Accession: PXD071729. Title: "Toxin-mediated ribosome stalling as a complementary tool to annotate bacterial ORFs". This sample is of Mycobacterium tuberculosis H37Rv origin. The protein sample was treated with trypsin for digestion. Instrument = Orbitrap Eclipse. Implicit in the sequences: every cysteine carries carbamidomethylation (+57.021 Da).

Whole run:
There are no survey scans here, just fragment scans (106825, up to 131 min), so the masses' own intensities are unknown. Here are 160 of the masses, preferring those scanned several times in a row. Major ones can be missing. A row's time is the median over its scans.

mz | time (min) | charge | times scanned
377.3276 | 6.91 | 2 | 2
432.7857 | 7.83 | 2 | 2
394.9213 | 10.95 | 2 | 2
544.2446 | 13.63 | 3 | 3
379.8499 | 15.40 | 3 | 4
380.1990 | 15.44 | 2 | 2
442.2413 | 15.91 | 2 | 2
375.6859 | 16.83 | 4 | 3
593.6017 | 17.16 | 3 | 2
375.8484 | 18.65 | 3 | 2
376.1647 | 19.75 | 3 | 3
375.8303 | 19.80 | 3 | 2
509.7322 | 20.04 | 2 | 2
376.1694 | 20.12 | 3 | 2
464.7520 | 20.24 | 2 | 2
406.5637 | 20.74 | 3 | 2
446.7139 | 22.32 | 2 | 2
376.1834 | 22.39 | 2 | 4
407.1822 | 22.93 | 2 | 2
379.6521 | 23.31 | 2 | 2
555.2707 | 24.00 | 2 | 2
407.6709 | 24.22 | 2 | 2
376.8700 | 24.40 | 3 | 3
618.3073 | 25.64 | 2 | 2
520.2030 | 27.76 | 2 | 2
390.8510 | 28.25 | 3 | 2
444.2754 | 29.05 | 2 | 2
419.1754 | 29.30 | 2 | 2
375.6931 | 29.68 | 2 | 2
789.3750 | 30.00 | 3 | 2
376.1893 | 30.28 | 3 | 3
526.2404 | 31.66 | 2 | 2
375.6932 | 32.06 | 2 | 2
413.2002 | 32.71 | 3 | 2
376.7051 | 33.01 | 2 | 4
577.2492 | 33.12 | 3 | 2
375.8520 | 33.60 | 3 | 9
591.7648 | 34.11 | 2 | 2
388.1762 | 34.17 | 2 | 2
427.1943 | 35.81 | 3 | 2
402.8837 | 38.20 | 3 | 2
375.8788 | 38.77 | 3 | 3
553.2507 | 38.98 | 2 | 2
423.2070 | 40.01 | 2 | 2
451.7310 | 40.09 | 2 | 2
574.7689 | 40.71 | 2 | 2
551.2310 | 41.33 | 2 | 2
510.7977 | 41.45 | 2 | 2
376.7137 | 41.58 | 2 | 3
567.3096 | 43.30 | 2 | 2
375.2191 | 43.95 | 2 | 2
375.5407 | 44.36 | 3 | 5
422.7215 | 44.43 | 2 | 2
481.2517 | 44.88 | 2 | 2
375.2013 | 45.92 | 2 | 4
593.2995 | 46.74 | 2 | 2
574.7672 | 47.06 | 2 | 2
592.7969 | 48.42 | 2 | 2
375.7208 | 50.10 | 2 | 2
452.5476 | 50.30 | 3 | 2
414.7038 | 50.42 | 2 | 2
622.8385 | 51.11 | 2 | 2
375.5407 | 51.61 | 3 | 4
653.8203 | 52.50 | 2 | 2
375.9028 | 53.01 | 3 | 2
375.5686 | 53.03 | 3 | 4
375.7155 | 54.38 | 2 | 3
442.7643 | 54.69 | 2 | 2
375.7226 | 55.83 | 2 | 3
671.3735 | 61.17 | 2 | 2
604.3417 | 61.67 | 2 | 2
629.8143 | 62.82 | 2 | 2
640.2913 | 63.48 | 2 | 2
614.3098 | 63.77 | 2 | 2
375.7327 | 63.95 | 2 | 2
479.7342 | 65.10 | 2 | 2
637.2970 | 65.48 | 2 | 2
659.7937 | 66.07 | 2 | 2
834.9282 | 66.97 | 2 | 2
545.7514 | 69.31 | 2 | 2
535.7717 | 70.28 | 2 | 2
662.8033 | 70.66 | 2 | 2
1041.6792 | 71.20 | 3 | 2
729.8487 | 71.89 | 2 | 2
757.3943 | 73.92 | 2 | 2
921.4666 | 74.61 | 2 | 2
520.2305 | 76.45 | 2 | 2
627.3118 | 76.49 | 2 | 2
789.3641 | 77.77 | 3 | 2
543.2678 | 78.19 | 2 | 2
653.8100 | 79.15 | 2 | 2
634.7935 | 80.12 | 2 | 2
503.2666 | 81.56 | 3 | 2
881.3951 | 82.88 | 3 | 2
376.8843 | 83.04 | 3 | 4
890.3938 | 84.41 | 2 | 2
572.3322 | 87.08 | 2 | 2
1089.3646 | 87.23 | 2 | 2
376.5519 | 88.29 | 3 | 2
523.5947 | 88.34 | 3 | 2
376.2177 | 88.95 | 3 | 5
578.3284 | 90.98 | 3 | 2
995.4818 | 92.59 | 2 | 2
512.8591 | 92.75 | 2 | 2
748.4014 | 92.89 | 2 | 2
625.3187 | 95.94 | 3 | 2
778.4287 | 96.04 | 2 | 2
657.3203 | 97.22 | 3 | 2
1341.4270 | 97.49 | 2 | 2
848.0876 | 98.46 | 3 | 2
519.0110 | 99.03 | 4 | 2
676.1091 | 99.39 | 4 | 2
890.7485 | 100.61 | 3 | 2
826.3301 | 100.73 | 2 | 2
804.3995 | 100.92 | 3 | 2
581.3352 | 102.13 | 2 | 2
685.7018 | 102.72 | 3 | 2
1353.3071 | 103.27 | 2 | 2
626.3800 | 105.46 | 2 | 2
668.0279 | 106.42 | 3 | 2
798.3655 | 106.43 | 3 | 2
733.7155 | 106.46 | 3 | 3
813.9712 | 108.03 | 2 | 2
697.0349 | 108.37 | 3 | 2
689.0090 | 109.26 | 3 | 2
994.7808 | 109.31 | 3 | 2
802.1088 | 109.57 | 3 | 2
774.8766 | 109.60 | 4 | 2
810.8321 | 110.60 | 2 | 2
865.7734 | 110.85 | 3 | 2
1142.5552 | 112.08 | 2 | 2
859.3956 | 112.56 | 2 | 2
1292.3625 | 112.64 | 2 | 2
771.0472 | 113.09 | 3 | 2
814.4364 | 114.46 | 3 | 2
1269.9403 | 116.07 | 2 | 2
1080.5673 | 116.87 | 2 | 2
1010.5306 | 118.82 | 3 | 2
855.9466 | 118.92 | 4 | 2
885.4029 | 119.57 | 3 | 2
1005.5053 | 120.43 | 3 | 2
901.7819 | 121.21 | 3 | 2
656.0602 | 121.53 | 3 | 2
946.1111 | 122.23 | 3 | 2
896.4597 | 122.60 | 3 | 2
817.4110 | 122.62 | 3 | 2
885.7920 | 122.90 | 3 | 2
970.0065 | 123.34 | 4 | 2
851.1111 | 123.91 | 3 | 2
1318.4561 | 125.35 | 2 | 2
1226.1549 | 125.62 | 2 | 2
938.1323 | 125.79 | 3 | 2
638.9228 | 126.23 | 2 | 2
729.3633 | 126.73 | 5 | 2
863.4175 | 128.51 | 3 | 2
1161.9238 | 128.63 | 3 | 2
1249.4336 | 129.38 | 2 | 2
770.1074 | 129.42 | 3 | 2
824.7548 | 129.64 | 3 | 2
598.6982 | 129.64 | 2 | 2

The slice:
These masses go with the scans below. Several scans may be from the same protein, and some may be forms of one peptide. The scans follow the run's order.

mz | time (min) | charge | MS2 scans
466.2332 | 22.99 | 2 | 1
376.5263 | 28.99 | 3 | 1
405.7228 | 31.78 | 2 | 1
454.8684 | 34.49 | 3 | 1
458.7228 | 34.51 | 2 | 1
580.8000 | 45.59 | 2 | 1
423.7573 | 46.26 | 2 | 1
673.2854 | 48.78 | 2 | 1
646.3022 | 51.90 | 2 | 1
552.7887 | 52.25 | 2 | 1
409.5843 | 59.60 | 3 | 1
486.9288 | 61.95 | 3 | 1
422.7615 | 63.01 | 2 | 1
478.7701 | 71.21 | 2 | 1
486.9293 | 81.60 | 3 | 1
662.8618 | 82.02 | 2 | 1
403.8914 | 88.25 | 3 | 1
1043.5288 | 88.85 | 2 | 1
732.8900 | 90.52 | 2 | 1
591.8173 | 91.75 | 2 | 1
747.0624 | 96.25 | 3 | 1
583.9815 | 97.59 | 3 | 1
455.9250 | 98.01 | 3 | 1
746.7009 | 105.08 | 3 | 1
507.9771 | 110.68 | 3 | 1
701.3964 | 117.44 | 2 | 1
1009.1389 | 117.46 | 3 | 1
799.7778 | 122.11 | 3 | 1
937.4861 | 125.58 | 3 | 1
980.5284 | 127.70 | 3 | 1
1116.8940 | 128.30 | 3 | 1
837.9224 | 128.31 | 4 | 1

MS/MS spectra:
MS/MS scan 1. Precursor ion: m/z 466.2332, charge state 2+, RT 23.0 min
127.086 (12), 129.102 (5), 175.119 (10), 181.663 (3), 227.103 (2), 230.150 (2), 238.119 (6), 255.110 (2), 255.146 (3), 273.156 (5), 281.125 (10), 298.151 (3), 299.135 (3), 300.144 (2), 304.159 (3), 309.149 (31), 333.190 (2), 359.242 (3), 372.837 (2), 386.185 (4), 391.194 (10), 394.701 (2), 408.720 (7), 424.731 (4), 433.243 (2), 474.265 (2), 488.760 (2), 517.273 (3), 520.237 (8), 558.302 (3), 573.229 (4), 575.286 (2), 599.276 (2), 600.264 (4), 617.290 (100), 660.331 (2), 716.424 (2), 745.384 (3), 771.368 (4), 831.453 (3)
Fragment ions: 175.119 y1; 255.110 b2-NH3; 359.242 y3; 408.720 y7++; 474.265 y4; 573.229 b5; 660.331 y6
Top candidate: DRADDLAR
Probability correct: 0.90
Lower-ranked matches: n/a
From: Uncharacterized HTH-type transcriptional regulator Rv1828 (Rv1828, P9WME7)

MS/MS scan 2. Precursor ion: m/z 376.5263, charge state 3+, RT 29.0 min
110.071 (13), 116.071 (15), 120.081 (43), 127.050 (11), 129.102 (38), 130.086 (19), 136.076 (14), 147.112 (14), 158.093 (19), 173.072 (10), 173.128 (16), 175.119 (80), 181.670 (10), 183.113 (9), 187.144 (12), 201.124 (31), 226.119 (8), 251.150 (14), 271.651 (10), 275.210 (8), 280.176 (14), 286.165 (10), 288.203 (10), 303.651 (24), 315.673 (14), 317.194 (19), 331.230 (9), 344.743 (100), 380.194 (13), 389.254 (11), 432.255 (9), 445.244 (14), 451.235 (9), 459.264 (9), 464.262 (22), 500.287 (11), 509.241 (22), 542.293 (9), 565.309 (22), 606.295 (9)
Fragment ions: 110.071 H immonium; 158.093 y1-NH3; 175.119 y1; 226.119 b4++; 251.150 b2; 288.203 y2; 380.194 b3; 389.254 y3; 451.235 b4; 500.287 y4-NH3
Top candidate: LHEACQTLR
Probability correct: 0.99
Lower-ranked matches: n/a
From: Probable endoribonuclease MazF2 (mazF2, P9WII1)

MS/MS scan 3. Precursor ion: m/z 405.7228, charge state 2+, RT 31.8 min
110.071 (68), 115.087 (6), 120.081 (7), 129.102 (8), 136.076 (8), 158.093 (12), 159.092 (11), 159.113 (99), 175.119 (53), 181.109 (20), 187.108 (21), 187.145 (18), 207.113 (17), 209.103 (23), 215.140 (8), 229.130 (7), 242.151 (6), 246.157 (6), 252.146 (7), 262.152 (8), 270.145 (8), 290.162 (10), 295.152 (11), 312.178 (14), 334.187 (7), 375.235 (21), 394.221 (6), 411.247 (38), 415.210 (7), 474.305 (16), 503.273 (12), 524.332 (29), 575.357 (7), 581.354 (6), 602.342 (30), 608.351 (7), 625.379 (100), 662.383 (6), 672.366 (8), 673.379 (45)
Fragment ions: 110.071 H immonium; 158.093 y1-NH3; 159.092 W immonium; 175.119 y1; 181.109 a2; 209.103 b2; 229.130 y2-NH3; 242.151 int. AVA; 246.157 y2; 290.162 b3-H2O; 415.210 y3-NH3; 503.273 y4; 602.342 y5; 673.379 y6
Top candidate: HAVAWAR
Probability correct: 0.99
Lower-ranked matches: n/a
From: UDP-N-acetylmuramoyl-L-alanyl-D-glutamate--2,6-diaminopimelate ligase (murE, P9WJL3)

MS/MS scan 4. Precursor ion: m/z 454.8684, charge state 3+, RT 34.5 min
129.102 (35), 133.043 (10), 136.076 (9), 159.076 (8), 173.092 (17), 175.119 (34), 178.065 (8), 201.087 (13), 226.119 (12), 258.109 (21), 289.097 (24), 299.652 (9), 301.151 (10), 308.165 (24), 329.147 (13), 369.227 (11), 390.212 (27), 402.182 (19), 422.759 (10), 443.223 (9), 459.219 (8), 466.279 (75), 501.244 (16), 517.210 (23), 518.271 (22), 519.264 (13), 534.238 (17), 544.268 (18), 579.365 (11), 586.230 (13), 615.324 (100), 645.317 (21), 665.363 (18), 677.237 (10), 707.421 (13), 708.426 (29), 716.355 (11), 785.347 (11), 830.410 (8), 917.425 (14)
Fragment ions: 133.043 a1; 175.119 y1; 226.119 int. PQ; 289.097 b2; 299.652 y5-NH3++; 308.165 y5++; 390.212 y3; 402.182 b3; 501.244 y4-NH3; 517.210 b4; 518.271 y4; 615.324 y5; 677.237 b5
Top candidate: CQLDCAPQTNR
Probability correct: 0.99
Lower-ranked matches: n/a
From: Putative non-heme bromoperoxidase BpoC (bpoC, P9WNH1)
Probable co-eluting peptide: AEGALPPPR, 2+, precursor 454.25. Ions: 201.087 b2; 258.109 b3; 329.147 b4; 369.227 y3; 466.279 y4; 579.365 y5; 707.421 y7

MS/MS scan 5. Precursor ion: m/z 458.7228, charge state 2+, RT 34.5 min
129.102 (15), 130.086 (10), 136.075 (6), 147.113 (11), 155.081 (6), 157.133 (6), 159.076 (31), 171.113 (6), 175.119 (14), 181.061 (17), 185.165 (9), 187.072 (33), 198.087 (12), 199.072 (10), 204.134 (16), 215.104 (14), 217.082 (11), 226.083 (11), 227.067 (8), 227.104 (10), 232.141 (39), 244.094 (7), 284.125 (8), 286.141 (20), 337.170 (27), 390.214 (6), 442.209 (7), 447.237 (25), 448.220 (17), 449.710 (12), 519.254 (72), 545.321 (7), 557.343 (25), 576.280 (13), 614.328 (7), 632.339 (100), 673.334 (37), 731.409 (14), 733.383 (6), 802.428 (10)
Fragment ions: 175.119 y1; 217.082 a2; 227.067 b2-H2O; 449.710 parent-H2O++; 557.343 y5
Top candidate: DEDPTAIR
Probability correct: 0.90
Lower-ranked matches: n/a
From: UDP-N-acetylmuramoyl-L-alanyl-D-glutamate--2,6-diaminopimelate ligase (murE, P9WJL3)
Probable co-eluting peptide: QDPEGWGK, 2+, precursor 458.71. Ions: 147.113 y1; 204.134 y2; 244.094 b2; 390.214 y3; 447.237 y4; 576.280 y5; 673.334 y6

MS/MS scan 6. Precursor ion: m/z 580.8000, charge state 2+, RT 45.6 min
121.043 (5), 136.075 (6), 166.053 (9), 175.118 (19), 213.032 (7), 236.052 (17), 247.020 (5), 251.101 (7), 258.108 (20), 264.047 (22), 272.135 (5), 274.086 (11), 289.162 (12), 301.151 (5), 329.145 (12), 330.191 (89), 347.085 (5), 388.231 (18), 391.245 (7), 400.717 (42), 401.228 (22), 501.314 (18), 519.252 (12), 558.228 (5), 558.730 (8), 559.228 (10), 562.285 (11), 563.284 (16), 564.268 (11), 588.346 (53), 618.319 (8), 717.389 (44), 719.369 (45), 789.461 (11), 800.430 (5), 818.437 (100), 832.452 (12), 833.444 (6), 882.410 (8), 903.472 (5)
Fragment ions: 175.118 y1; 258.108 b3; 272.135 y2-H2O; 301.151 y6-NH3++; 329.145 b4; 519.252 y5; 618.319 y6; 719.369 y7; 832.452 y8
Top candidate: AADAITVSAADR
Probability correct: 0.99
Lower-ranked matches: n/a
From: UDP-N-acetylmuramoyl-L-alanyl-D-glutamate--2,6-diaminopimelate ligase (murE, P9WJL3)

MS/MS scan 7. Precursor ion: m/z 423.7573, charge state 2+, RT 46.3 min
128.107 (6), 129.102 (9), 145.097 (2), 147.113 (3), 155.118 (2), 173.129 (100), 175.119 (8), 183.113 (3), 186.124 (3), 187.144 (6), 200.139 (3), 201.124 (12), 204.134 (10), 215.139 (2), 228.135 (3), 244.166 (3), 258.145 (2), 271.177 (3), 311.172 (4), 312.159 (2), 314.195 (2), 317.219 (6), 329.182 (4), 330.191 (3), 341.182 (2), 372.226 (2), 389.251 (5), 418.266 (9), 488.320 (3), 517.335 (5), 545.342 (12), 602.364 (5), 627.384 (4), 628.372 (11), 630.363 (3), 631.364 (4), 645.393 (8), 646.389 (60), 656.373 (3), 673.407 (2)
Fragment ions: 173.129 a2; 175.119 y1; 183.113 b2-H2O; 187.144 int. TL-CO; 201.124 b2; 215.139 int. TL; 258.145 int. VTG; 271.177 y2-NH3; 341.182 b4-H2O; 372.226 y3-NH3; 389.251 y3; 488.320 y4; 545.342 y5; 646.389 y6
Top candidate: TVTGVTLR
Probability correct: 0.99
Lower-ranked matches: n/a
From: UDP-N-acetylmuramoyl-L-alanyl-D-glutamate--2,6-diaminopimelate ligase (murE, P9WJL3)
Probable co-eluting peptide: TVQVTLGK, 2+, precursor 423.26. Ions: 147.113 y1; 204.134 y2; 317.219 y3; 329.182 b3; 418.266 y4; 517.335 y5; 645.393 y6

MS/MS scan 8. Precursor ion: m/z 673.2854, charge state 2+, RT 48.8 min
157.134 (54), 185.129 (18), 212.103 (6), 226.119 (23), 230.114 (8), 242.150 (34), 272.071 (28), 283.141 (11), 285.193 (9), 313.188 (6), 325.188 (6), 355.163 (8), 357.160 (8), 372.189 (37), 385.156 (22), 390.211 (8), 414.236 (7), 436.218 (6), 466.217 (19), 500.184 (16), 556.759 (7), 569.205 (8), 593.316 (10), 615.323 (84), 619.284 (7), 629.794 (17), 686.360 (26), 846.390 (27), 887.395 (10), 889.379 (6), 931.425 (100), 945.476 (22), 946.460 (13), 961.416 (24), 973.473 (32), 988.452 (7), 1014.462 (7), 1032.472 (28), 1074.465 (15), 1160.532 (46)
Relative to scan 4, this peptide measures about 17.03 Da lighter. Recurring here: that scan's y3 and y5. Shifted by that mass: scan 4's b2 to 272.071, b3 to 385.156, b4 to 500.184.
Fragment ions: 272.071 b2; 357.160 a3; 385.156 b3; 390.211 y3; 500.184 b4; 615.323 y5; 686.360 y6; 846.390 y7; 961.416 y8
Top candidate: CQ(-nh3)LDCAPQTNR
Probability correct: 0.75
Lower-ranked matches: n/a
From: Putative non-heme bromoperoxidase BpoC (bpoC, P9WNH1), if the peptide is right

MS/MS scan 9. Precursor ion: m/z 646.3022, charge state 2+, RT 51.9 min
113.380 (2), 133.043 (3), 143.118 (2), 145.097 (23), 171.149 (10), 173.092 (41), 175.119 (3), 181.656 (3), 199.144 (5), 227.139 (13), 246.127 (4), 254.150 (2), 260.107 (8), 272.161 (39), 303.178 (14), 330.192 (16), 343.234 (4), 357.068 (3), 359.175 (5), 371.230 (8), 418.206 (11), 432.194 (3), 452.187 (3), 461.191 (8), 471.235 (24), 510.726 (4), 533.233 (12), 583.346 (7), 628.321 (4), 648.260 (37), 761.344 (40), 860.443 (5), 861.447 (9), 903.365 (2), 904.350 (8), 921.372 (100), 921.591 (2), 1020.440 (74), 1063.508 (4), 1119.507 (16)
Fragment ions: 133.043 C(cam) immonium; 145.097 a2; 171.149 int. VV-CO; 173.092 b2; 175.119 y1; 199.144 int. VV; 254.150 b3-H2O; 260.107 int. VC; 272.161 b3; 303.178 y3; 343.234 a4; 359.175 int. VVC; 371.230 b4; 418.206 y4; 452.187 y8-H2O++; 461.191 y8++; 510.726 y9++; 533.233 y5; 648.260 y6; 761.344 y7; 903.365 y8-H2O; 904.350 y8-NH3; 921.372 y8; 1020.440 y9; 1119.507 y10
Top candidate: TAVVCIDDDAGR
Probability correct: 0.99
Lower-ranked matches: n/a
From: UDP-N-acetylmuramoyl-L-alanyl-D-glutamate--2,6-diaminopimelate ligase (murE, P9WJL3)

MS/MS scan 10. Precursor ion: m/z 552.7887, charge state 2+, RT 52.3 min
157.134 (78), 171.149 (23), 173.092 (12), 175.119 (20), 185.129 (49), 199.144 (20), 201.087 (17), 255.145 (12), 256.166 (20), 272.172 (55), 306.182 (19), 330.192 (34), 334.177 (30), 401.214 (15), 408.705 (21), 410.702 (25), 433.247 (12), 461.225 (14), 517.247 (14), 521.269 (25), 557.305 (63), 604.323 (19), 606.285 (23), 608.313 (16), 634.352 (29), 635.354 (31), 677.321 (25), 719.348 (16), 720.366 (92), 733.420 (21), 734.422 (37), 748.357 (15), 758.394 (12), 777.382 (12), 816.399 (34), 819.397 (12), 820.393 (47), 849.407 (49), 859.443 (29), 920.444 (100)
Fragment ions: 157.134 a2; 173.092 int. AE-CO; 175.119 y1; 185.129 b2; 201.087 int. AE; 255.145 y2-NH3; 256.166 b3; 272.172 y2; 401.214 y3; 557.305 y5; 720.366 y6; 849.407 y7; 920.444 y8
Top candidate: ALAEYGVEPR
Probability correct: 0.99
Lower-ranked matches: n/a
From: Uncharacterized HTH-type transcriptional regulator Rv1828 (Rv1828, P9WME7)
Probable co-eluting peptide: VVVVGGTPEAAASTNER, 3+, precursor 552.96. Ions: 199.144 b2; 606.285 y5; 677.321 y6; 748.357 y7; 819.397 y8

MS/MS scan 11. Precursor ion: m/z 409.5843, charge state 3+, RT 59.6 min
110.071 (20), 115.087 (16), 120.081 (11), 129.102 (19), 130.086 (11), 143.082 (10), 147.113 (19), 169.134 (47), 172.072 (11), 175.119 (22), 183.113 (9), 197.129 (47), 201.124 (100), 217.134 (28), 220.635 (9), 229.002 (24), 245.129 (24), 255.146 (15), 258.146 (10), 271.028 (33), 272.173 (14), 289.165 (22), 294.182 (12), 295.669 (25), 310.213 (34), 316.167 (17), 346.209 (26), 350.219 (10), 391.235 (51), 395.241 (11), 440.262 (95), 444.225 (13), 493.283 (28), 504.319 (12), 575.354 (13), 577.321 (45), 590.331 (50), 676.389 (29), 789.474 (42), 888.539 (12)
Fragment ions: 110.071 H immonium; 115.087 a2; 143.082 b2; 175.119 y1; 220.635 y4++; 255.146 y2-NH3; 272.173 y2; 289.165 y5++; 310.213 int. PVL; 350.219 int. LVH; 395.241 y7++; 440.262 y4; 577.321 y5; 676.389 y6; 789.474 y7; 888.539 y8
Top candidate: AAVPVLVHPAPR
Probability correct: 0.99
Lower-ranked matches: n/a
From: UDP-N-acetylmuramoyl-L-alanyl-D-glutamate--2,6-diaminopimelate ligase (murE, P9WJL3)
Probable co-eluting peptide: GGGAALPFK, 2+, precursor 409.23. Ions: 147.113 y1; 172.072 b3; 294.182 y2; 391.235 y3; 504.319 y4; 575.354 y5

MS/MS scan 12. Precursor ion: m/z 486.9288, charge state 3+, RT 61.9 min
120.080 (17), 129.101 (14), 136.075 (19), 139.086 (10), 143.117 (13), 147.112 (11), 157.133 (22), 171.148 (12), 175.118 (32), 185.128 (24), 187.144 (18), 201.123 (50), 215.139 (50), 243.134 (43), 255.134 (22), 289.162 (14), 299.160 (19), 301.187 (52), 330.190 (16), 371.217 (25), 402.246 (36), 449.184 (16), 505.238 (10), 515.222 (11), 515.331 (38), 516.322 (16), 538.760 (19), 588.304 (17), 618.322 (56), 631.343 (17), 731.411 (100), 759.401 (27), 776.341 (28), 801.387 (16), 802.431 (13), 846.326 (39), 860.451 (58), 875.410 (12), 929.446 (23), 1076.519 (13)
Fragment ions: 120.080 F immonium; 129.101 y1-H2O; 147.112 y1; 157.133 a2; 185.128 b2; 301.187 y3; 538.760 y11++; 588.304 y12++; 801.387 y8; 929.446 y10; 1076.519 y11
Top candidate: LAVVFGAGGDRDPGK
Probability correct: 0.99
Lower-ranked matches: n/a
From: UDP-N-acetylmuramoyl-L-alanyl-D-glutamate--2,6-diaminopimelate ligase (murE, P9WJL3)

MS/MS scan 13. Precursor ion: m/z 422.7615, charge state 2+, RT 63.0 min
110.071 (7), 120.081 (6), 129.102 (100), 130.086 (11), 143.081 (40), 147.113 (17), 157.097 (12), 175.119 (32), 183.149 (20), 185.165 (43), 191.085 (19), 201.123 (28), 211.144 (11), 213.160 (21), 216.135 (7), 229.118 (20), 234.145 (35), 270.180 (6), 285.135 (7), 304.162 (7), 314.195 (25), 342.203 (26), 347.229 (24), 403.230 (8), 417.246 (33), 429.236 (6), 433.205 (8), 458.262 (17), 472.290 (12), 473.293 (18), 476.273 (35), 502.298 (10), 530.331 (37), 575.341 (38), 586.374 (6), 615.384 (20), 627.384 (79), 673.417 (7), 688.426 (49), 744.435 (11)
Fragment ions: 129.102 a2; 130.086 y1-NH3; 147.113 y1; 157.097 b2; 216.135 y2-H2O; 234.145 y2; 270.180 b3; 342.203 int. LVE; 347.229 y3; 429.236 int. VELS; 458.262 y4-H2O; 476.273 y4; 575.341 y5; 688.426 y6
Top candidate: GVLVELSK
Probability correct: 0.99
Lower-ranked matches: n/a
From: Glycerol-3-phosphate dehydrogenase [NAD(P)+] 1 (gpsA1, P9WN75)

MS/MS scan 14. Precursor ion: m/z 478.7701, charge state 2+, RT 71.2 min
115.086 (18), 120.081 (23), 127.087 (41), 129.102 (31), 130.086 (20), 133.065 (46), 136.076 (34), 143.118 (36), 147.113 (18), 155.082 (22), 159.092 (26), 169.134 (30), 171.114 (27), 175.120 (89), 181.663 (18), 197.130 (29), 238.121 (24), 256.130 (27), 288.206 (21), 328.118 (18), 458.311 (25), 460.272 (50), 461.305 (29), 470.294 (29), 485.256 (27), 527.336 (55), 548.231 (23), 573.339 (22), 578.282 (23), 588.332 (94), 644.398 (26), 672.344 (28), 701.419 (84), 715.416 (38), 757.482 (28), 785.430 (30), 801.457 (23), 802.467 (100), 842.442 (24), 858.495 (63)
Fragment ions: 127.087 a2; 155.082 b2; 159.092 W immonium; 175.120 y1; 238.121 b3-H2O; 256.130 b3; 460.272 y3; 588.332 y4; 701.419 y5; 785.430 y6-NH3; 802.467 y6
Top candidate: GPTLQWVR
Probability correct: 0.99
Lower-ranked matches: n/a
From: Glycerol-3-phosphate dehydrogenase [NAD(P)+] 1 (gpsA1, P9WN75)

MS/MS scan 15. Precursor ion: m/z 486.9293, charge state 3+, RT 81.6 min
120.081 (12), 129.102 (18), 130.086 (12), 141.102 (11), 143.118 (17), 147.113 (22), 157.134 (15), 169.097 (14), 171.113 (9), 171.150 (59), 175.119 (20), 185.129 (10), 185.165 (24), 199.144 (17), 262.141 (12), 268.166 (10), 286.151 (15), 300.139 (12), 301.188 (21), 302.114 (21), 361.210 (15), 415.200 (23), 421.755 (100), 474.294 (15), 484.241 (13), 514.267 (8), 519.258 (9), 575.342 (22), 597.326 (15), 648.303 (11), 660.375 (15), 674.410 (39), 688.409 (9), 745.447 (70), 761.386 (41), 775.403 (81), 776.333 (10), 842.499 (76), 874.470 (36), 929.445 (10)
The same precursor as scan 12, but 20 min later. The peaks in common include that scan's b2, y1, y3 and y10.
Fragment ions: 120.081 F immonium; 129.102 y1-H2O; 130.086 y1-NH3; 147.113 y1; 157.134 a2; 185.129 b2; 301.188 y3; 929.445 y10
Top candidate: LAVVFGAGGDRDPGK
Probability correct: 0.90
Lower-ranked matches: n/a
From: UDP-N-acetylmuramoyl-L-alanyl-D-glutamate--2,6-diaminopimelate ligase (murE, P9WJL3)

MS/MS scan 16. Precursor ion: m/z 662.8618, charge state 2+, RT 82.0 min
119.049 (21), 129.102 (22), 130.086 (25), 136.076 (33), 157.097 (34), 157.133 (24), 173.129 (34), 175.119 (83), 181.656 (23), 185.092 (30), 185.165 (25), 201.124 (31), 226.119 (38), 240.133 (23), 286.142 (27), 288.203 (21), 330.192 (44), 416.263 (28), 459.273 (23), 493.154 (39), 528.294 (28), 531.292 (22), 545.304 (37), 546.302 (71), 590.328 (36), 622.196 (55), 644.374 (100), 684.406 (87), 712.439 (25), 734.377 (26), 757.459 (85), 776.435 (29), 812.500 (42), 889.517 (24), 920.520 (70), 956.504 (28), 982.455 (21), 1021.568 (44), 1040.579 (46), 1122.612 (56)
Fragment ions: 136.076 Y immonium; 175.119 y1; 185.092 b2-H2O; 286.142 b3-H2O; 288.203 y2; 416.263 y4; 545.304 y5; 644.374 y6; 757.459 y7; 920.520 y8; 1021.568 y9; 1122.612 y10
Top candidate: TTTTYLVEAGLR
Probability correct: 0.99
Lower-ranked matches: n/a
From: UDP-N-acetylmuramoyl-L-alanyl-D-glutamate--2,6-diaminopimelate ligase (murE, P9WJL3)

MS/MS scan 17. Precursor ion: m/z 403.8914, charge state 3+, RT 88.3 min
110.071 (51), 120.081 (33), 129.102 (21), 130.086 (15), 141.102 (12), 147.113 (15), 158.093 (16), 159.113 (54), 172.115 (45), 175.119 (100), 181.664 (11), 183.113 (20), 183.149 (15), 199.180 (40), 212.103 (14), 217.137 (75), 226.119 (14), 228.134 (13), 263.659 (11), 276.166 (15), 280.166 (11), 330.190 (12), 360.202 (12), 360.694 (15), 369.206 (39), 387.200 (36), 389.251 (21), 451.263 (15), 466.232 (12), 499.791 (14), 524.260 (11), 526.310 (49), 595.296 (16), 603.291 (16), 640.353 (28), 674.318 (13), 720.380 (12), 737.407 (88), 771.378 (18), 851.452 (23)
Fragment ions: 110.071 H immonium; 158.093 y1-NH3; 175.119 y1; 212.103 int. NP; 217.137 a2; 228.134 int. LN; 263.659 y4++; 276.166 y2; 360.202 y6-H2O++; 360.694 y6-NH3++; 369.206 y6++; 389.251 y3; 526.310 y4; 640.353 y5; 720.380 y6-NH3; 737.407 y6; 851.452 y7
Top candidate: MLLNPNHLTR with an M+1 precursor
Probability correct: 0.90
Lower-ranked matches: n/a
From: Probable acyl-CoA dehydrogenase FadE4 (fadE4, P96414)

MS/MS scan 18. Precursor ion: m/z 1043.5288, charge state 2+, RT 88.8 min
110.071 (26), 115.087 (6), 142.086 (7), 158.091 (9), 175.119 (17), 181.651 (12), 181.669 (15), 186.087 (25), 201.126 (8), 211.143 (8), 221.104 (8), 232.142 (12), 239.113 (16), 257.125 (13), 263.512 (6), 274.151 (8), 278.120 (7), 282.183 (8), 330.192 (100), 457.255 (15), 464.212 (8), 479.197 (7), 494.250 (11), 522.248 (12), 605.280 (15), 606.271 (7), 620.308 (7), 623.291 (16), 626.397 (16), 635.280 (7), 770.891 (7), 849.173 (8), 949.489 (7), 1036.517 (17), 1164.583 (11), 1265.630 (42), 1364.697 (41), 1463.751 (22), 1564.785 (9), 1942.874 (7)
Fragment ions: 110.071 H immonium; 158.091 a2; 175.119 y1; 186.087 b2; 211.143 int. PL; 232.142 y2; 239.113 b3-H2O; 257.125 b3; 282.183 int. PLA; 494.250 a5; 522.248 b5; 605.280 b6-H2O; 606.271 b6-NH3; 623.291 b6; 626.397 y6; 949.489 y8; 1036.517 y9; 1164.583 y10; 1265.630 y11; 1364.697 y12; 1463.751 y13
Top candidate: ANAQHTVVTQSYCPLALGR
Probability correct: 0.99
Lower-ranked matches: n/a
From: Aldo-keto reductase Rv2971 (Rv2971, P9WQA5)

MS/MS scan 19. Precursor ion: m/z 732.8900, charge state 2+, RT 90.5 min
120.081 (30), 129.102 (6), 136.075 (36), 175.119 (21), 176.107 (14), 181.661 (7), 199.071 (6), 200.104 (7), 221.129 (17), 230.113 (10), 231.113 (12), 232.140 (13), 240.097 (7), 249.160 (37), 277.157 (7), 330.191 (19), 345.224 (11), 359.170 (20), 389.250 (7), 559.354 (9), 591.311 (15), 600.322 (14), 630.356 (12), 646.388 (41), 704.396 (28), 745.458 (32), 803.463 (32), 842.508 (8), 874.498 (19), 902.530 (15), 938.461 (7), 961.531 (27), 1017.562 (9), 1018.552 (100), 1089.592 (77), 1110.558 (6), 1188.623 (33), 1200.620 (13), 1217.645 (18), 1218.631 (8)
Fragment ions: 136.075 Y immonium; 175.119 y1; 249.160 a2; 277.157 b2; 389.250 y3; 591.311 y5; 704.396 y6; 803.463 y7; 902.530 y8; 1017.562 y9; 1188.623 y11
Top candidate: YLGNDVVLSDTLR
Probability correct: 0.99
Lower-ranked matches: n/a
From: Glycerol-3-phosphate dehydrogenase [NAD(P)+] 1 (gpsA1, P9WN75)
Probable co-eluting peptide: FTQAGSEVSTLLGR, 2+, precursor 733.39. Ions: 232.140 y2; 345.224 y3; 559.354 y5; 646.388 y6; 745.458 y7; 874.498 y8; 961.531 y9; 1018.552 y10; 1089.592 y11; 1217.645 y12

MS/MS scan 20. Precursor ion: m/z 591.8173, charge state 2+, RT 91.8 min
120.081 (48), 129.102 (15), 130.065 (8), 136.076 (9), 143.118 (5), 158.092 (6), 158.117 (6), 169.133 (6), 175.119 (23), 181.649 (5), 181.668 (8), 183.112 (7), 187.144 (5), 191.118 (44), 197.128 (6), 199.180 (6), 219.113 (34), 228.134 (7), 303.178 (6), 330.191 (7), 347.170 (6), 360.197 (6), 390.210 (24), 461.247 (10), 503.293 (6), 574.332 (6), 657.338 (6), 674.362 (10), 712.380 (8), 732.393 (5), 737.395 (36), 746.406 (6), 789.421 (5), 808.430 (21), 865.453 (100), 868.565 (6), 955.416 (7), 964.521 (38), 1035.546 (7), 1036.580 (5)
Fragment ions: 120.081 F immonium; 158.092 y1-NH3; 175.119 y1; 191.118 a2; 219.113 b2; 228.134 int. NL; 360.197 y6-H2O++; 737.395 y6; 808.430 y7; 865.453 y8; 964.521 y9
Top candidate: FAVGAFTNLSR
Probability correct: 0.99
Lower-ranked matches: n/a
From: UDP-N-acetylmuramoyl-L-alanyl-D-glutamate--2,6-diaminopimelate ligase (murE, P9WJL3)

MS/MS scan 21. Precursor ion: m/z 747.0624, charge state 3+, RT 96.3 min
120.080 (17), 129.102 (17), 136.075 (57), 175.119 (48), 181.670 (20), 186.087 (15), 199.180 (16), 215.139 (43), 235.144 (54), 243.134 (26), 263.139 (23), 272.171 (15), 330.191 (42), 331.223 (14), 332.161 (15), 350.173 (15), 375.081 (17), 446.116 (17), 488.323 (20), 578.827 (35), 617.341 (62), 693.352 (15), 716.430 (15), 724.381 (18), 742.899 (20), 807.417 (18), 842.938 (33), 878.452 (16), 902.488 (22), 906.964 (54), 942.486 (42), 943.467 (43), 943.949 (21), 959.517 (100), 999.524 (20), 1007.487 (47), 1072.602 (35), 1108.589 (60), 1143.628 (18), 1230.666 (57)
Fragment ions: 175.119 y1; 215.139 a2; 243.134 b2; 331.223 y2; 578.827 y10++; 693.352 y13++; 742.899 y14++; 807.417 y15++; 842.938 y16++; 878.452 y17++; 906.964 y18++; 942.486 y19++
Top candidate: EILAGAAEVGGDAQVVEIADRR
Probability correct: 0.99
Lower-ranked matches: n/a
From: UDP-N-acetylmuramoyl-L-alanyl-D-glutamate--2,6-diaminopimelate ligase (murE, P9WJL3)
Probable co-eluting peptide: YVSALGGELDITVR, 2+, precursor 746.90. Ions: 263.139 b2; 350.173 b3; 488.323 y4; 716.430 y6; 959.517 y9; 1072.602 y10; 1230.666 y12

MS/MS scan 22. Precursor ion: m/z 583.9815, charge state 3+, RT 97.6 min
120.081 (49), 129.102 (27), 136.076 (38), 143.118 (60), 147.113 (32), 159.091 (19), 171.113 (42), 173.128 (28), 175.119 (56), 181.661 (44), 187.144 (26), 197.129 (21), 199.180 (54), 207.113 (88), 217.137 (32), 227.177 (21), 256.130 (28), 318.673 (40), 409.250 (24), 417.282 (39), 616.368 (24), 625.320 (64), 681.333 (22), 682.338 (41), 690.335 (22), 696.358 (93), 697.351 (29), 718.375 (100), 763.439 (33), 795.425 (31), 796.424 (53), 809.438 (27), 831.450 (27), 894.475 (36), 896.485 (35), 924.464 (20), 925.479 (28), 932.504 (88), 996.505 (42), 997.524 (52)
Fragment ions: 129.102 y1-H2O; 136.076 Y immonium; 147.113 y1; 199.180 a2; 227.177 b2; 409.250 y3; 625.320 y5; 696.358 y6; 809.438 y7; 896.485 y8; 924.464 b9-NH3; 997.524 y9
Top candidate: LLDNPTVTSIASEYVK
Probability correct: 0.99
Lower-ranked matches: n/a
From: Aldo-keto reductase Rv2971 (Rv2971, P9WQA5)

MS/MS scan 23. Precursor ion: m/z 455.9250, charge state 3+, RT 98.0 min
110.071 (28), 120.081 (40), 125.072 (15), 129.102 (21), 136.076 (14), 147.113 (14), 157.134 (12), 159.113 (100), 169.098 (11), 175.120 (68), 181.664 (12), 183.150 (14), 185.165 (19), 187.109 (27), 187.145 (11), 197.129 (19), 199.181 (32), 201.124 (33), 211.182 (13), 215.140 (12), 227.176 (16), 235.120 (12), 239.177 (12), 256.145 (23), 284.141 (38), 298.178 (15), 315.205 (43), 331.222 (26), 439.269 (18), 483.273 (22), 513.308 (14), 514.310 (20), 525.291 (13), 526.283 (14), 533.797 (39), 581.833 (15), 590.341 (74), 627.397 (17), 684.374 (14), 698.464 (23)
Fragment ions: 110.071 H immonium; 159.113 a2; 169.098 b2-H2O; 175.120 y1; 187.109 b2; 187.145 int. LT-CO; 197.129 int. LT-H2O; 215.140 int. LT; 235.120 int. HP; 331.222 y2; 483.273 y8++; 525.291 y4-H2O; 526.283 y4-NH3; 533.797 y9++; 581.833 y10-NH3++; 590.341 y10++
Top candidate: SVLTTLAHPDRR
Probability correct: 0.90
Lower-ranked matches: n/a
From: UDP-N-acetylmuramoyl-L-alanyl-D-glutamate--2,6-diaminopimelate ligase (murE, P9WJL3)

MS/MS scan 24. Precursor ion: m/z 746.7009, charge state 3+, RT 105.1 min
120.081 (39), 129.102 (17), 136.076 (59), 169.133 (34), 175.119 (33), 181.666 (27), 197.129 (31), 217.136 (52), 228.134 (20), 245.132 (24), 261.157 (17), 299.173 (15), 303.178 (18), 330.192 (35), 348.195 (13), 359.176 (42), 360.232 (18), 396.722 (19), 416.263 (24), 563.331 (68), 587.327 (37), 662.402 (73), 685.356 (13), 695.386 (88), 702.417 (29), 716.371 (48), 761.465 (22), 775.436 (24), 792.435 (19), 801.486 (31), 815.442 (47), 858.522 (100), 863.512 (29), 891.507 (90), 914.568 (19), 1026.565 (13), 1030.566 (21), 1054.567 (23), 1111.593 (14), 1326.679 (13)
Fragment ions: 120.081 F immonium; 136.076 Y immonium; 169.133 int. PV-CO; 175.119 y1; 197.129 int. PV; 217.136 a2; 228.134 int. IN; 245.132 b2; 299.173 int. NLA; 303.178 y3; 348.195 int. LAY; 359.176 b3; 416.263 y4; 563.331 y5; 662.402 y6; 761.465 y7; 858.522 y8; 1030.566 y10
Top candidate: MINLAYDDNGTGDPVVFIAGR
Probability correct: 0.99
Lower-ranked matches: n/a
From: Putative non-heme bromoperoxidase BpoC (bpoC, P9WNH1)
Probable co-eluting peptide: RPLVNDPVYGSQLVTQLVNK, 3+, precursor 747.42. Ions: 261.157 y2; 695.386 b6; 702.417 y6; 792.435 b7; 801.486 y7; 891.507 b8; 914.568 y8; 1054.567 b9; 1111.593 b10; 1326.679 b12

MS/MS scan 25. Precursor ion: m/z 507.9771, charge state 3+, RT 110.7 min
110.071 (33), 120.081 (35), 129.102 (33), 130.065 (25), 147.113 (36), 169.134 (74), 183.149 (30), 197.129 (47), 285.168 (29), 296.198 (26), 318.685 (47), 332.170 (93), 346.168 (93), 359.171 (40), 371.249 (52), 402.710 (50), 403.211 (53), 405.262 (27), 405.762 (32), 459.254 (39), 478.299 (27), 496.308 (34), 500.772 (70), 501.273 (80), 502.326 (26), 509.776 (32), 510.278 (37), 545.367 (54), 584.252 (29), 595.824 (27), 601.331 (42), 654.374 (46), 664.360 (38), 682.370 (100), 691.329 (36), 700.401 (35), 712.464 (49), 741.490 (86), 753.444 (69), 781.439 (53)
Fragment ions: 129.102 y1-H2O; 147.113 y1; 296.198 int. VPV; 371.249 y7++; 545.367 y5; 654.374 a5; 664.360 b5-H2O; 682.370 b5; 741.490 y7; 753.444 a6; 781.439 b6
Top candidate: ELRPWVPVVSLVK
Probability correct: 0.90
Lower-ranked matches: n/a
From: Glycerol-3-phosphate dehydrogenase [NAD(P)+] 1 (gpsA1, P9WN75)

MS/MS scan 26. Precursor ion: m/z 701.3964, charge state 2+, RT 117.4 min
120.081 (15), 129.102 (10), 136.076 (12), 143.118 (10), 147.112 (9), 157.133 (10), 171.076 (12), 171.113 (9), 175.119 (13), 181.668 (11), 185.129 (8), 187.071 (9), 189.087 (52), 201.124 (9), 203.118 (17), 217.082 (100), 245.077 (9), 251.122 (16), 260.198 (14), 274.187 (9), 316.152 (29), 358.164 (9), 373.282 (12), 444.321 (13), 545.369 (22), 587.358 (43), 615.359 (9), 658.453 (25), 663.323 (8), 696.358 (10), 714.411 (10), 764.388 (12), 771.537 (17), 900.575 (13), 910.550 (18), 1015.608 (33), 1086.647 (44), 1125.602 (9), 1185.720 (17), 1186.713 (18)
Fragment ions: 129.102 y1-H2O; 143.118 int. VA-CO; 147.112 y1; 157.133 int. AL-CO; 171.113 int. VA; 185.129 int. AL; 187.071 int. AD; 189.087 a2; 217.082 b2; 245.077 int. DE; 260.198 y2; 316.152 b3; 358.164 int. DEL; 373.282 y3; 444.321 y4; 545.369 y5; 658.453 y6; 771.537 y7; 900.575 y8; 1015.608 y9; 1086.647 y10; 1185.720 y11; 1186.713 y11 isotope
Top candidate: SEVADELLTALLK
Probability correct: 0.99
Lower-ranked matches: n/a
From: Uncharacterized HTH-type transcriptional regulator Rv1828 (Rv1828, P9WME7)

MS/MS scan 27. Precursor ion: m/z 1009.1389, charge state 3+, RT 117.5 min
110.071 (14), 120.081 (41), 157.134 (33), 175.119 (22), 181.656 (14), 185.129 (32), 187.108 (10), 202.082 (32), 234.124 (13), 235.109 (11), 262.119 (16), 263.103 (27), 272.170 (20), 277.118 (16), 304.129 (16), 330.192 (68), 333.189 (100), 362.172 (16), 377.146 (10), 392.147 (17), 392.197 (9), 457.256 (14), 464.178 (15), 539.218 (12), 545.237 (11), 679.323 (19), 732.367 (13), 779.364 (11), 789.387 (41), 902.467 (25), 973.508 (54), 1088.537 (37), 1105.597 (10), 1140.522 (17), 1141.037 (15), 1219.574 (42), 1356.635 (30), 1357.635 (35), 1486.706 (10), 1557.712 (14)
Fragment ions: 110.071 H immonium; 120.081 F immonium; 157.134 a2; 175.119 y1; 185.129 b2; 202.082 int. SN; 234.124 int. NF-CO; 235.109 int. FD-CO; 262.119 int. NF; 263.103 int. FD; 277.118 int. FE; 333.189 y3; 362.172 int. FDV; 377.146 int. NFD; 392.147 int. DFE; 464.178 int. SNFD; 539.218 int. FDFE; 545.237 y5-NH3; 732.367 y7; 789.387 y8; 902.467 y9; 973.508 y10; 1088.537 y11; 1219.574 y12; 1356.635 y13; 1357.635 y13 isotope
Top candidate: IASNFDVFDFELAAEHMDALGGLNDGTR
Probability correct: 0.90
Lower-ranked matches: n/a
From: Aldo-keto reductase Rv2971 (Rv2971, P9WQA5)

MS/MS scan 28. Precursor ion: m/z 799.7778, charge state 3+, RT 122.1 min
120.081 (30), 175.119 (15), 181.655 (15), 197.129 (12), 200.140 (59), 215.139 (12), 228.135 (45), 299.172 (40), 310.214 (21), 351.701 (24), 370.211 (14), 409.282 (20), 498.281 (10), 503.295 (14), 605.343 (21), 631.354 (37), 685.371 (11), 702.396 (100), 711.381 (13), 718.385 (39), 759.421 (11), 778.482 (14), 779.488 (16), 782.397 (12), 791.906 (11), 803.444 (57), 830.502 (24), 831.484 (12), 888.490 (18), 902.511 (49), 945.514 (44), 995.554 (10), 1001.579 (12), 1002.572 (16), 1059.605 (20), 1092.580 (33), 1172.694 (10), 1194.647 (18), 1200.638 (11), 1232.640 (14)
Fragment ions: 120.081 F immonium; 175.119 y1; 197.129 int. PV; 200.140 a2; 228.135 b2; 299.172 b3; 310.214 int. PVL; 351.701 y6++; 370.211 b4; 409.282 int. PVLV; 605.343 y5; 685.371 y6-NH3; 702.396 y6; 778.482 b8; 803.444 y7; 902.511 y8; 1001.579 y9
Top candidate: NIAAPVLVIGFADDVVTPPYLGR
Probability correct: 0.90
Lower-ranked matches: n/a
From: Putative non-heme bromoperoxidase BpoC (bpoC, P9WNH1)

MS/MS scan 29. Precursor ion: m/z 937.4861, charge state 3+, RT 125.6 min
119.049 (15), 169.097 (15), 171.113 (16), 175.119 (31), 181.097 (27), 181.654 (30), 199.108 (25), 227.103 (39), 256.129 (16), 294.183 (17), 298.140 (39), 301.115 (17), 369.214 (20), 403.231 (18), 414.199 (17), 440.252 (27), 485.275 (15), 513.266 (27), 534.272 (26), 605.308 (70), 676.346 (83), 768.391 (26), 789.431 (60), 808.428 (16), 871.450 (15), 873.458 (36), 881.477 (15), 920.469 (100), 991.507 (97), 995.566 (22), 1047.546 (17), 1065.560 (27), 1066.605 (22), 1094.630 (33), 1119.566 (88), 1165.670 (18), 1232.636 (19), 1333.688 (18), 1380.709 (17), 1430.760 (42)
Fragment ions: 169.097 int. AP; 171.113 int. TP-CO; 175.119 y1; 181.097 int. TP-H2O; 199.108 int. TP; 227.103 int. PE; 256.129 int. PSA; 298.140 int. PEA; 301.115 int. GGAD; 369.214 int. LPSA; 403.231 y3; 440.252 int. PTLQ; 485.275 a6; 513.266 b6; 534.272 y4; 605.308 y5; 676.346 y6; 768.391 b9; 789.431 y7; 881.477 b10; 920.469 y8; 991.507 y9; 1065.560 b12-H2O; 1119.566 y10; 1333.688 y12; 1380.709 b15; 1430.760 y13
Top candidate: VGGADLPSALTTPEAPTLQAMLAAMVER
Probability correct: 0.99
Lower-ranked matches: n/a
From: UDP-N-acetylmuramoyl-L-alanyl-D-glutamate--2,6-diaminopimelate ligase (murE, P9WJL3)

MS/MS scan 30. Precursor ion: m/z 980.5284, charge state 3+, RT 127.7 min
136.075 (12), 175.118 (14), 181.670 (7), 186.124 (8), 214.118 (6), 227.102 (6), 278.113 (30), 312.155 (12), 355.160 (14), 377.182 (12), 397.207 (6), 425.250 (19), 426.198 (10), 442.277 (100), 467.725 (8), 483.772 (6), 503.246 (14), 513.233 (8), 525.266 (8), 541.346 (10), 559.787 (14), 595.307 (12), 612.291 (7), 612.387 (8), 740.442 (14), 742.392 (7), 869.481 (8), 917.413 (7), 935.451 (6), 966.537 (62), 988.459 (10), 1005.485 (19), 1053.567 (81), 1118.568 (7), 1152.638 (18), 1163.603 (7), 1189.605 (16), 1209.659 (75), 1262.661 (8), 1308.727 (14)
Fragment ions: 136.075 Y immonium; 175.118 y1; 186.124 int. NV-CO; 214.118 int. NV; 227.102 int. PE; 278.113 b2; 355.160 int. PEQ; 377.182 b3; 425.250 y4-NH3; 426.198 int. PEQA; 442.277 y4; 483.772 y9++; 525.266 int. PEQAV; 541.346 y5; 612.387 y6; 740.442 y7; 869.481 y8; 917.413 b8-NH3; 966.537 y9; 988.459 b9-NH3; 1005.485 b9; 1053.567 y10; 1118.568 b10; 1152.638 y11; 1189.605 b11; 1209.659 y12; 1308.727 y13
Top candidate: YNVANCLVALAILDTVGVSPEQAVPGLR
Probability correct: 0.99
Lower-ranked matches: n/a
From: UDP-N-acetylmuramoyl-L-alanyl-D-glutamate--2,6-diaminopimelate ligase (murE, P9WJL3)

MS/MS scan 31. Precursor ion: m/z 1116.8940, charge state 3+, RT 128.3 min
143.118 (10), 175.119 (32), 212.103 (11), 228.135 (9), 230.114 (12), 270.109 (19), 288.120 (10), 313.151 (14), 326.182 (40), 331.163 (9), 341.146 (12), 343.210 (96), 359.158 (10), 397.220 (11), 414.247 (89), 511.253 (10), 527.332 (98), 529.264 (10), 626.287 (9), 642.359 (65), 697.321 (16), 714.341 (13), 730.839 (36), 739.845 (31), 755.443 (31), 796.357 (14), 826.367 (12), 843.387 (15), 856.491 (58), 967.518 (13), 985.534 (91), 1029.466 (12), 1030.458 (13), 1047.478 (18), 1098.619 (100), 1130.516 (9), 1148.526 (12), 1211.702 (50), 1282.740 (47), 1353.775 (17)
Fragment ions: 143.118 a2; 175.119 y1; 212.103 int. TQ-H2O; 228.135 b3; 230.114 int. TQ; 270.109 int. ADT-H2O; 288.120 int. ADT; 313.151 int. TTQ-H2O; 326.182 y3-NH3; 331.163 int. TTQ; 343.210 y3; 359.158 int. GATE; 397.220 y4-NH3; 414.247 y4; 511.253 b6-H2O; 527.332 y5; 529.264 b6; 642.359 y6; 697.321 b8-NH3; 714.341 b8; 755.443 y7; 826.367 b9-NH3; 843.387 b9; 856.491 y8; 967.518 y9-H2O; 985.534 y9; 1029.466 b11-H2O; 1030.458 b11-NH3; 1047.478 b11; 1098.619 y10; 1130.516 b12-H2O; 1148.526 b12; 1211.702 y11; 1282.740 y12; 1353.775 y13
Top candidate: GIGATENAEGFTTQTMVADTAALIETLDIAPAR
Probability correct: 0.99
Lower-ranked matches: n/a
From: Putative non-heme bromoperoxidase BpoC (bpoC, P9WNH1)

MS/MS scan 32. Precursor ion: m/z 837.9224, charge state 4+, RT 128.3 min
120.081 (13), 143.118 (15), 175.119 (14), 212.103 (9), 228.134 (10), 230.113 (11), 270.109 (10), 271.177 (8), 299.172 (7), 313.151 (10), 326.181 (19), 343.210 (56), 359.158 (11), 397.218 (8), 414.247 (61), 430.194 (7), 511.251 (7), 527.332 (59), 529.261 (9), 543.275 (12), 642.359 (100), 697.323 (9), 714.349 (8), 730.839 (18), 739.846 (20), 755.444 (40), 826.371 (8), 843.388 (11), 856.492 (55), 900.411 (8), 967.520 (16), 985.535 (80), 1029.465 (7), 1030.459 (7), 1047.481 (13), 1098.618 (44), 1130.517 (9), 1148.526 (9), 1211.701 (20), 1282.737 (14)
The same neutral mass as scan 31, at another charge and at about the same time. Shared peaks include scan 31's y5, y6, y7, y8, y9, y10, y11 and y12.
Fragment ions: 120.081 F immonium; 143.118 a2; 175.119 y1; 212.103 int. TQ-H2O; 228.134 b3; 230.113 int. TQ; 271.177 a4; 299.172 b4; 326.181 y3-NH3; 343.210 y3; 359.158 int. GATE; 397.218 y4-NH3; 414.247 y4; 511.251 b6-H2O; 527.332 y5; 529.261 b6; 642.359 y6; 697.323 b8-NH3; 714.349 b8; 755.444 y7; 843.388 b9; 856.492 y8; 900.411 b10; 967.520 y9-H2O; 985.535 y9; 1029.465 b11-H2O; 1030.459 b11-NH3; 1047.481 b11; 1098.618 y10; 1130.517 b12-H2O; 1148.526 b12; 1211.701 y11; 1282.737 y12
Top candidate: GIGATENAEGFTTQTMVADTAALIETLDIAPAR
Probability correct: 0.99
Lower-ranked matches: n/a
From: Putative non-heme bromoperoxidase BpoC (bpoC, P9WNH1)

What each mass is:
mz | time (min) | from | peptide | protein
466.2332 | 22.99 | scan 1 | DRADDLAR | Rv1828
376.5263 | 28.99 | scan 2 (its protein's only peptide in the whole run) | LHEACQTLR | mazF2 (rests on one peptide)
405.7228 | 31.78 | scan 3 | HAVAWAR | murE
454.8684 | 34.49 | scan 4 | CQLDCAPQTNR | bpoC
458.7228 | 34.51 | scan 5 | DEDPTAIR | murE
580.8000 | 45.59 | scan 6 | AADAITVSAADR | murE
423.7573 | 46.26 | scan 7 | TVTGVTLR | murE
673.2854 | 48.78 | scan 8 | CQ(-nh3)LDCAPQTNR (uncertain) | bpoC, if the peptide is right
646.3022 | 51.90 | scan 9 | TAVVCIDDDAGR | murE
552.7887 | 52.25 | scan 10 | ALAEYGVEPR | Rv1828
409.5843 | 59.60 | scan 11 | AAVPVLVHPAPR | murE
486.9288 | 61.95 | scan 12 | LAVVFGAGGDRDPGK | murE
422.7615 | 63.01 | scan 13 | GVLVELSK | gpsA1
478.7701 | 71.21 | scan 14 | GPTLQWVR | gpsA1
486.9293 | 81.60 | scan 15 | LAVVFGAGGDRDPGK | murE
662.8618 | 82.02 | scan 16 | TTTTYLVEAGLR | murE
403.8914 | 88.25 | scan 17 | MLLNPNHLTR with an M+1 precursor | fadE4
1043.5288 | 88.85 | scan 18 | ANAQHTVVTQSYCPLALGR | Rv2971
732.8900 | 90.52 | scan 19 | YLGNDVVLSDTLR | gpsA1
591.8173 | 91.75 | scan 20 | FAVGAFTNLSR | murE
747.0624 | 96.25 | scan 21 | EILAGAAEVGGDAQVVEIADRR | murE
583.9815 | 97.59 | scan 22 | LLDNPTVTSIASEYVK | Rv2971
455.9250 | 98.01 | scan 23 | SVLTTLAHPDRR | murE
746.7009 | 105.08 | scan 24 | MINLAYDDNGTGDPVVFIAGR | bpoC
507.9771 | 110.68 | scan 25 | ELRPWVPVVSLVK | gpsA1
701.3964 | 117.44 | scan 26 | SEVADELLTALLK | Rv1828
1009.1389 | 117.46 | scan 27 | IASNFDVFDFELAAEHMDALGGLNDGTR | Rv2971
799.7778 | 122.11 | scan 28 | NIAAPVLVIGFADDVVTPPYLGR | bpoC
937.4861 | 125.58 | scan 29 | VGGADLPSALTTPEAPTLQAMLAAMVER | murE
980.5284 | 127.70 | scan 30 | YNVANCLVALAILDTVGVSPEQAVPGLR | murE
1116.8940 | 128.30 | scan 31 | GIGATENAEGFTTQTMVADTAALIETLDIAPAR | bpoC
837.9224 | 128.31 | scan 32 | GIGATENAEGFTTQTMVADTAALIETLDIAPAR | bpoC

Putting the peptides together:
- Scans 1, 10 and 26: 3 peptides of Uncharacterized HTH-type transcriptional regulator Rv1828 (Rv1828, P9WME7). These scans cover residues 137-149, 174-183 and 216-223 of its 247 residues.
- Scans 3, 5, 6, 7, 9, 11, 12, 15, 16, 20, 21, 23, 29 and 30: 13 peptides of UDP-N-acetylmuramoyl-L-alanyl-D-glutamate--2,6-diaminopimelate ligase (murE, P9WJL3). These scans cover residues 61-68, 117-128, 158-169, 185-212, 236-246, 276-287, 293-304, 343-370, 402-428, 452-459, 461-482 and 487-493 of its 535 residues.
- Scans 4, 24, 28, 31 and 32: 4 peptides of Putative non-heme bromoperoxidase BpoC (bpoC, P9WNH1). These scans cover residues 1-21, 50-82, 182-192 and 198-220 of its 262 residues. Scan 8 may belong here too.
- Scans 13, 14, 19 and 25: 4 peptides of Glycerol-3-phosphate dehydrogenase [NAD(P)+] 1 (gpsA1, P9WN75). These scans cover residues 30-37, 54-66 and 92-112 of its 341 residues.
- Scans 18, 22 and 27: 3 peptides of Aldo-keto reductase Rv2971 (Rv2971, P9WQA5). These scans cover residues 183-217 and 244-271 of its 282 residues.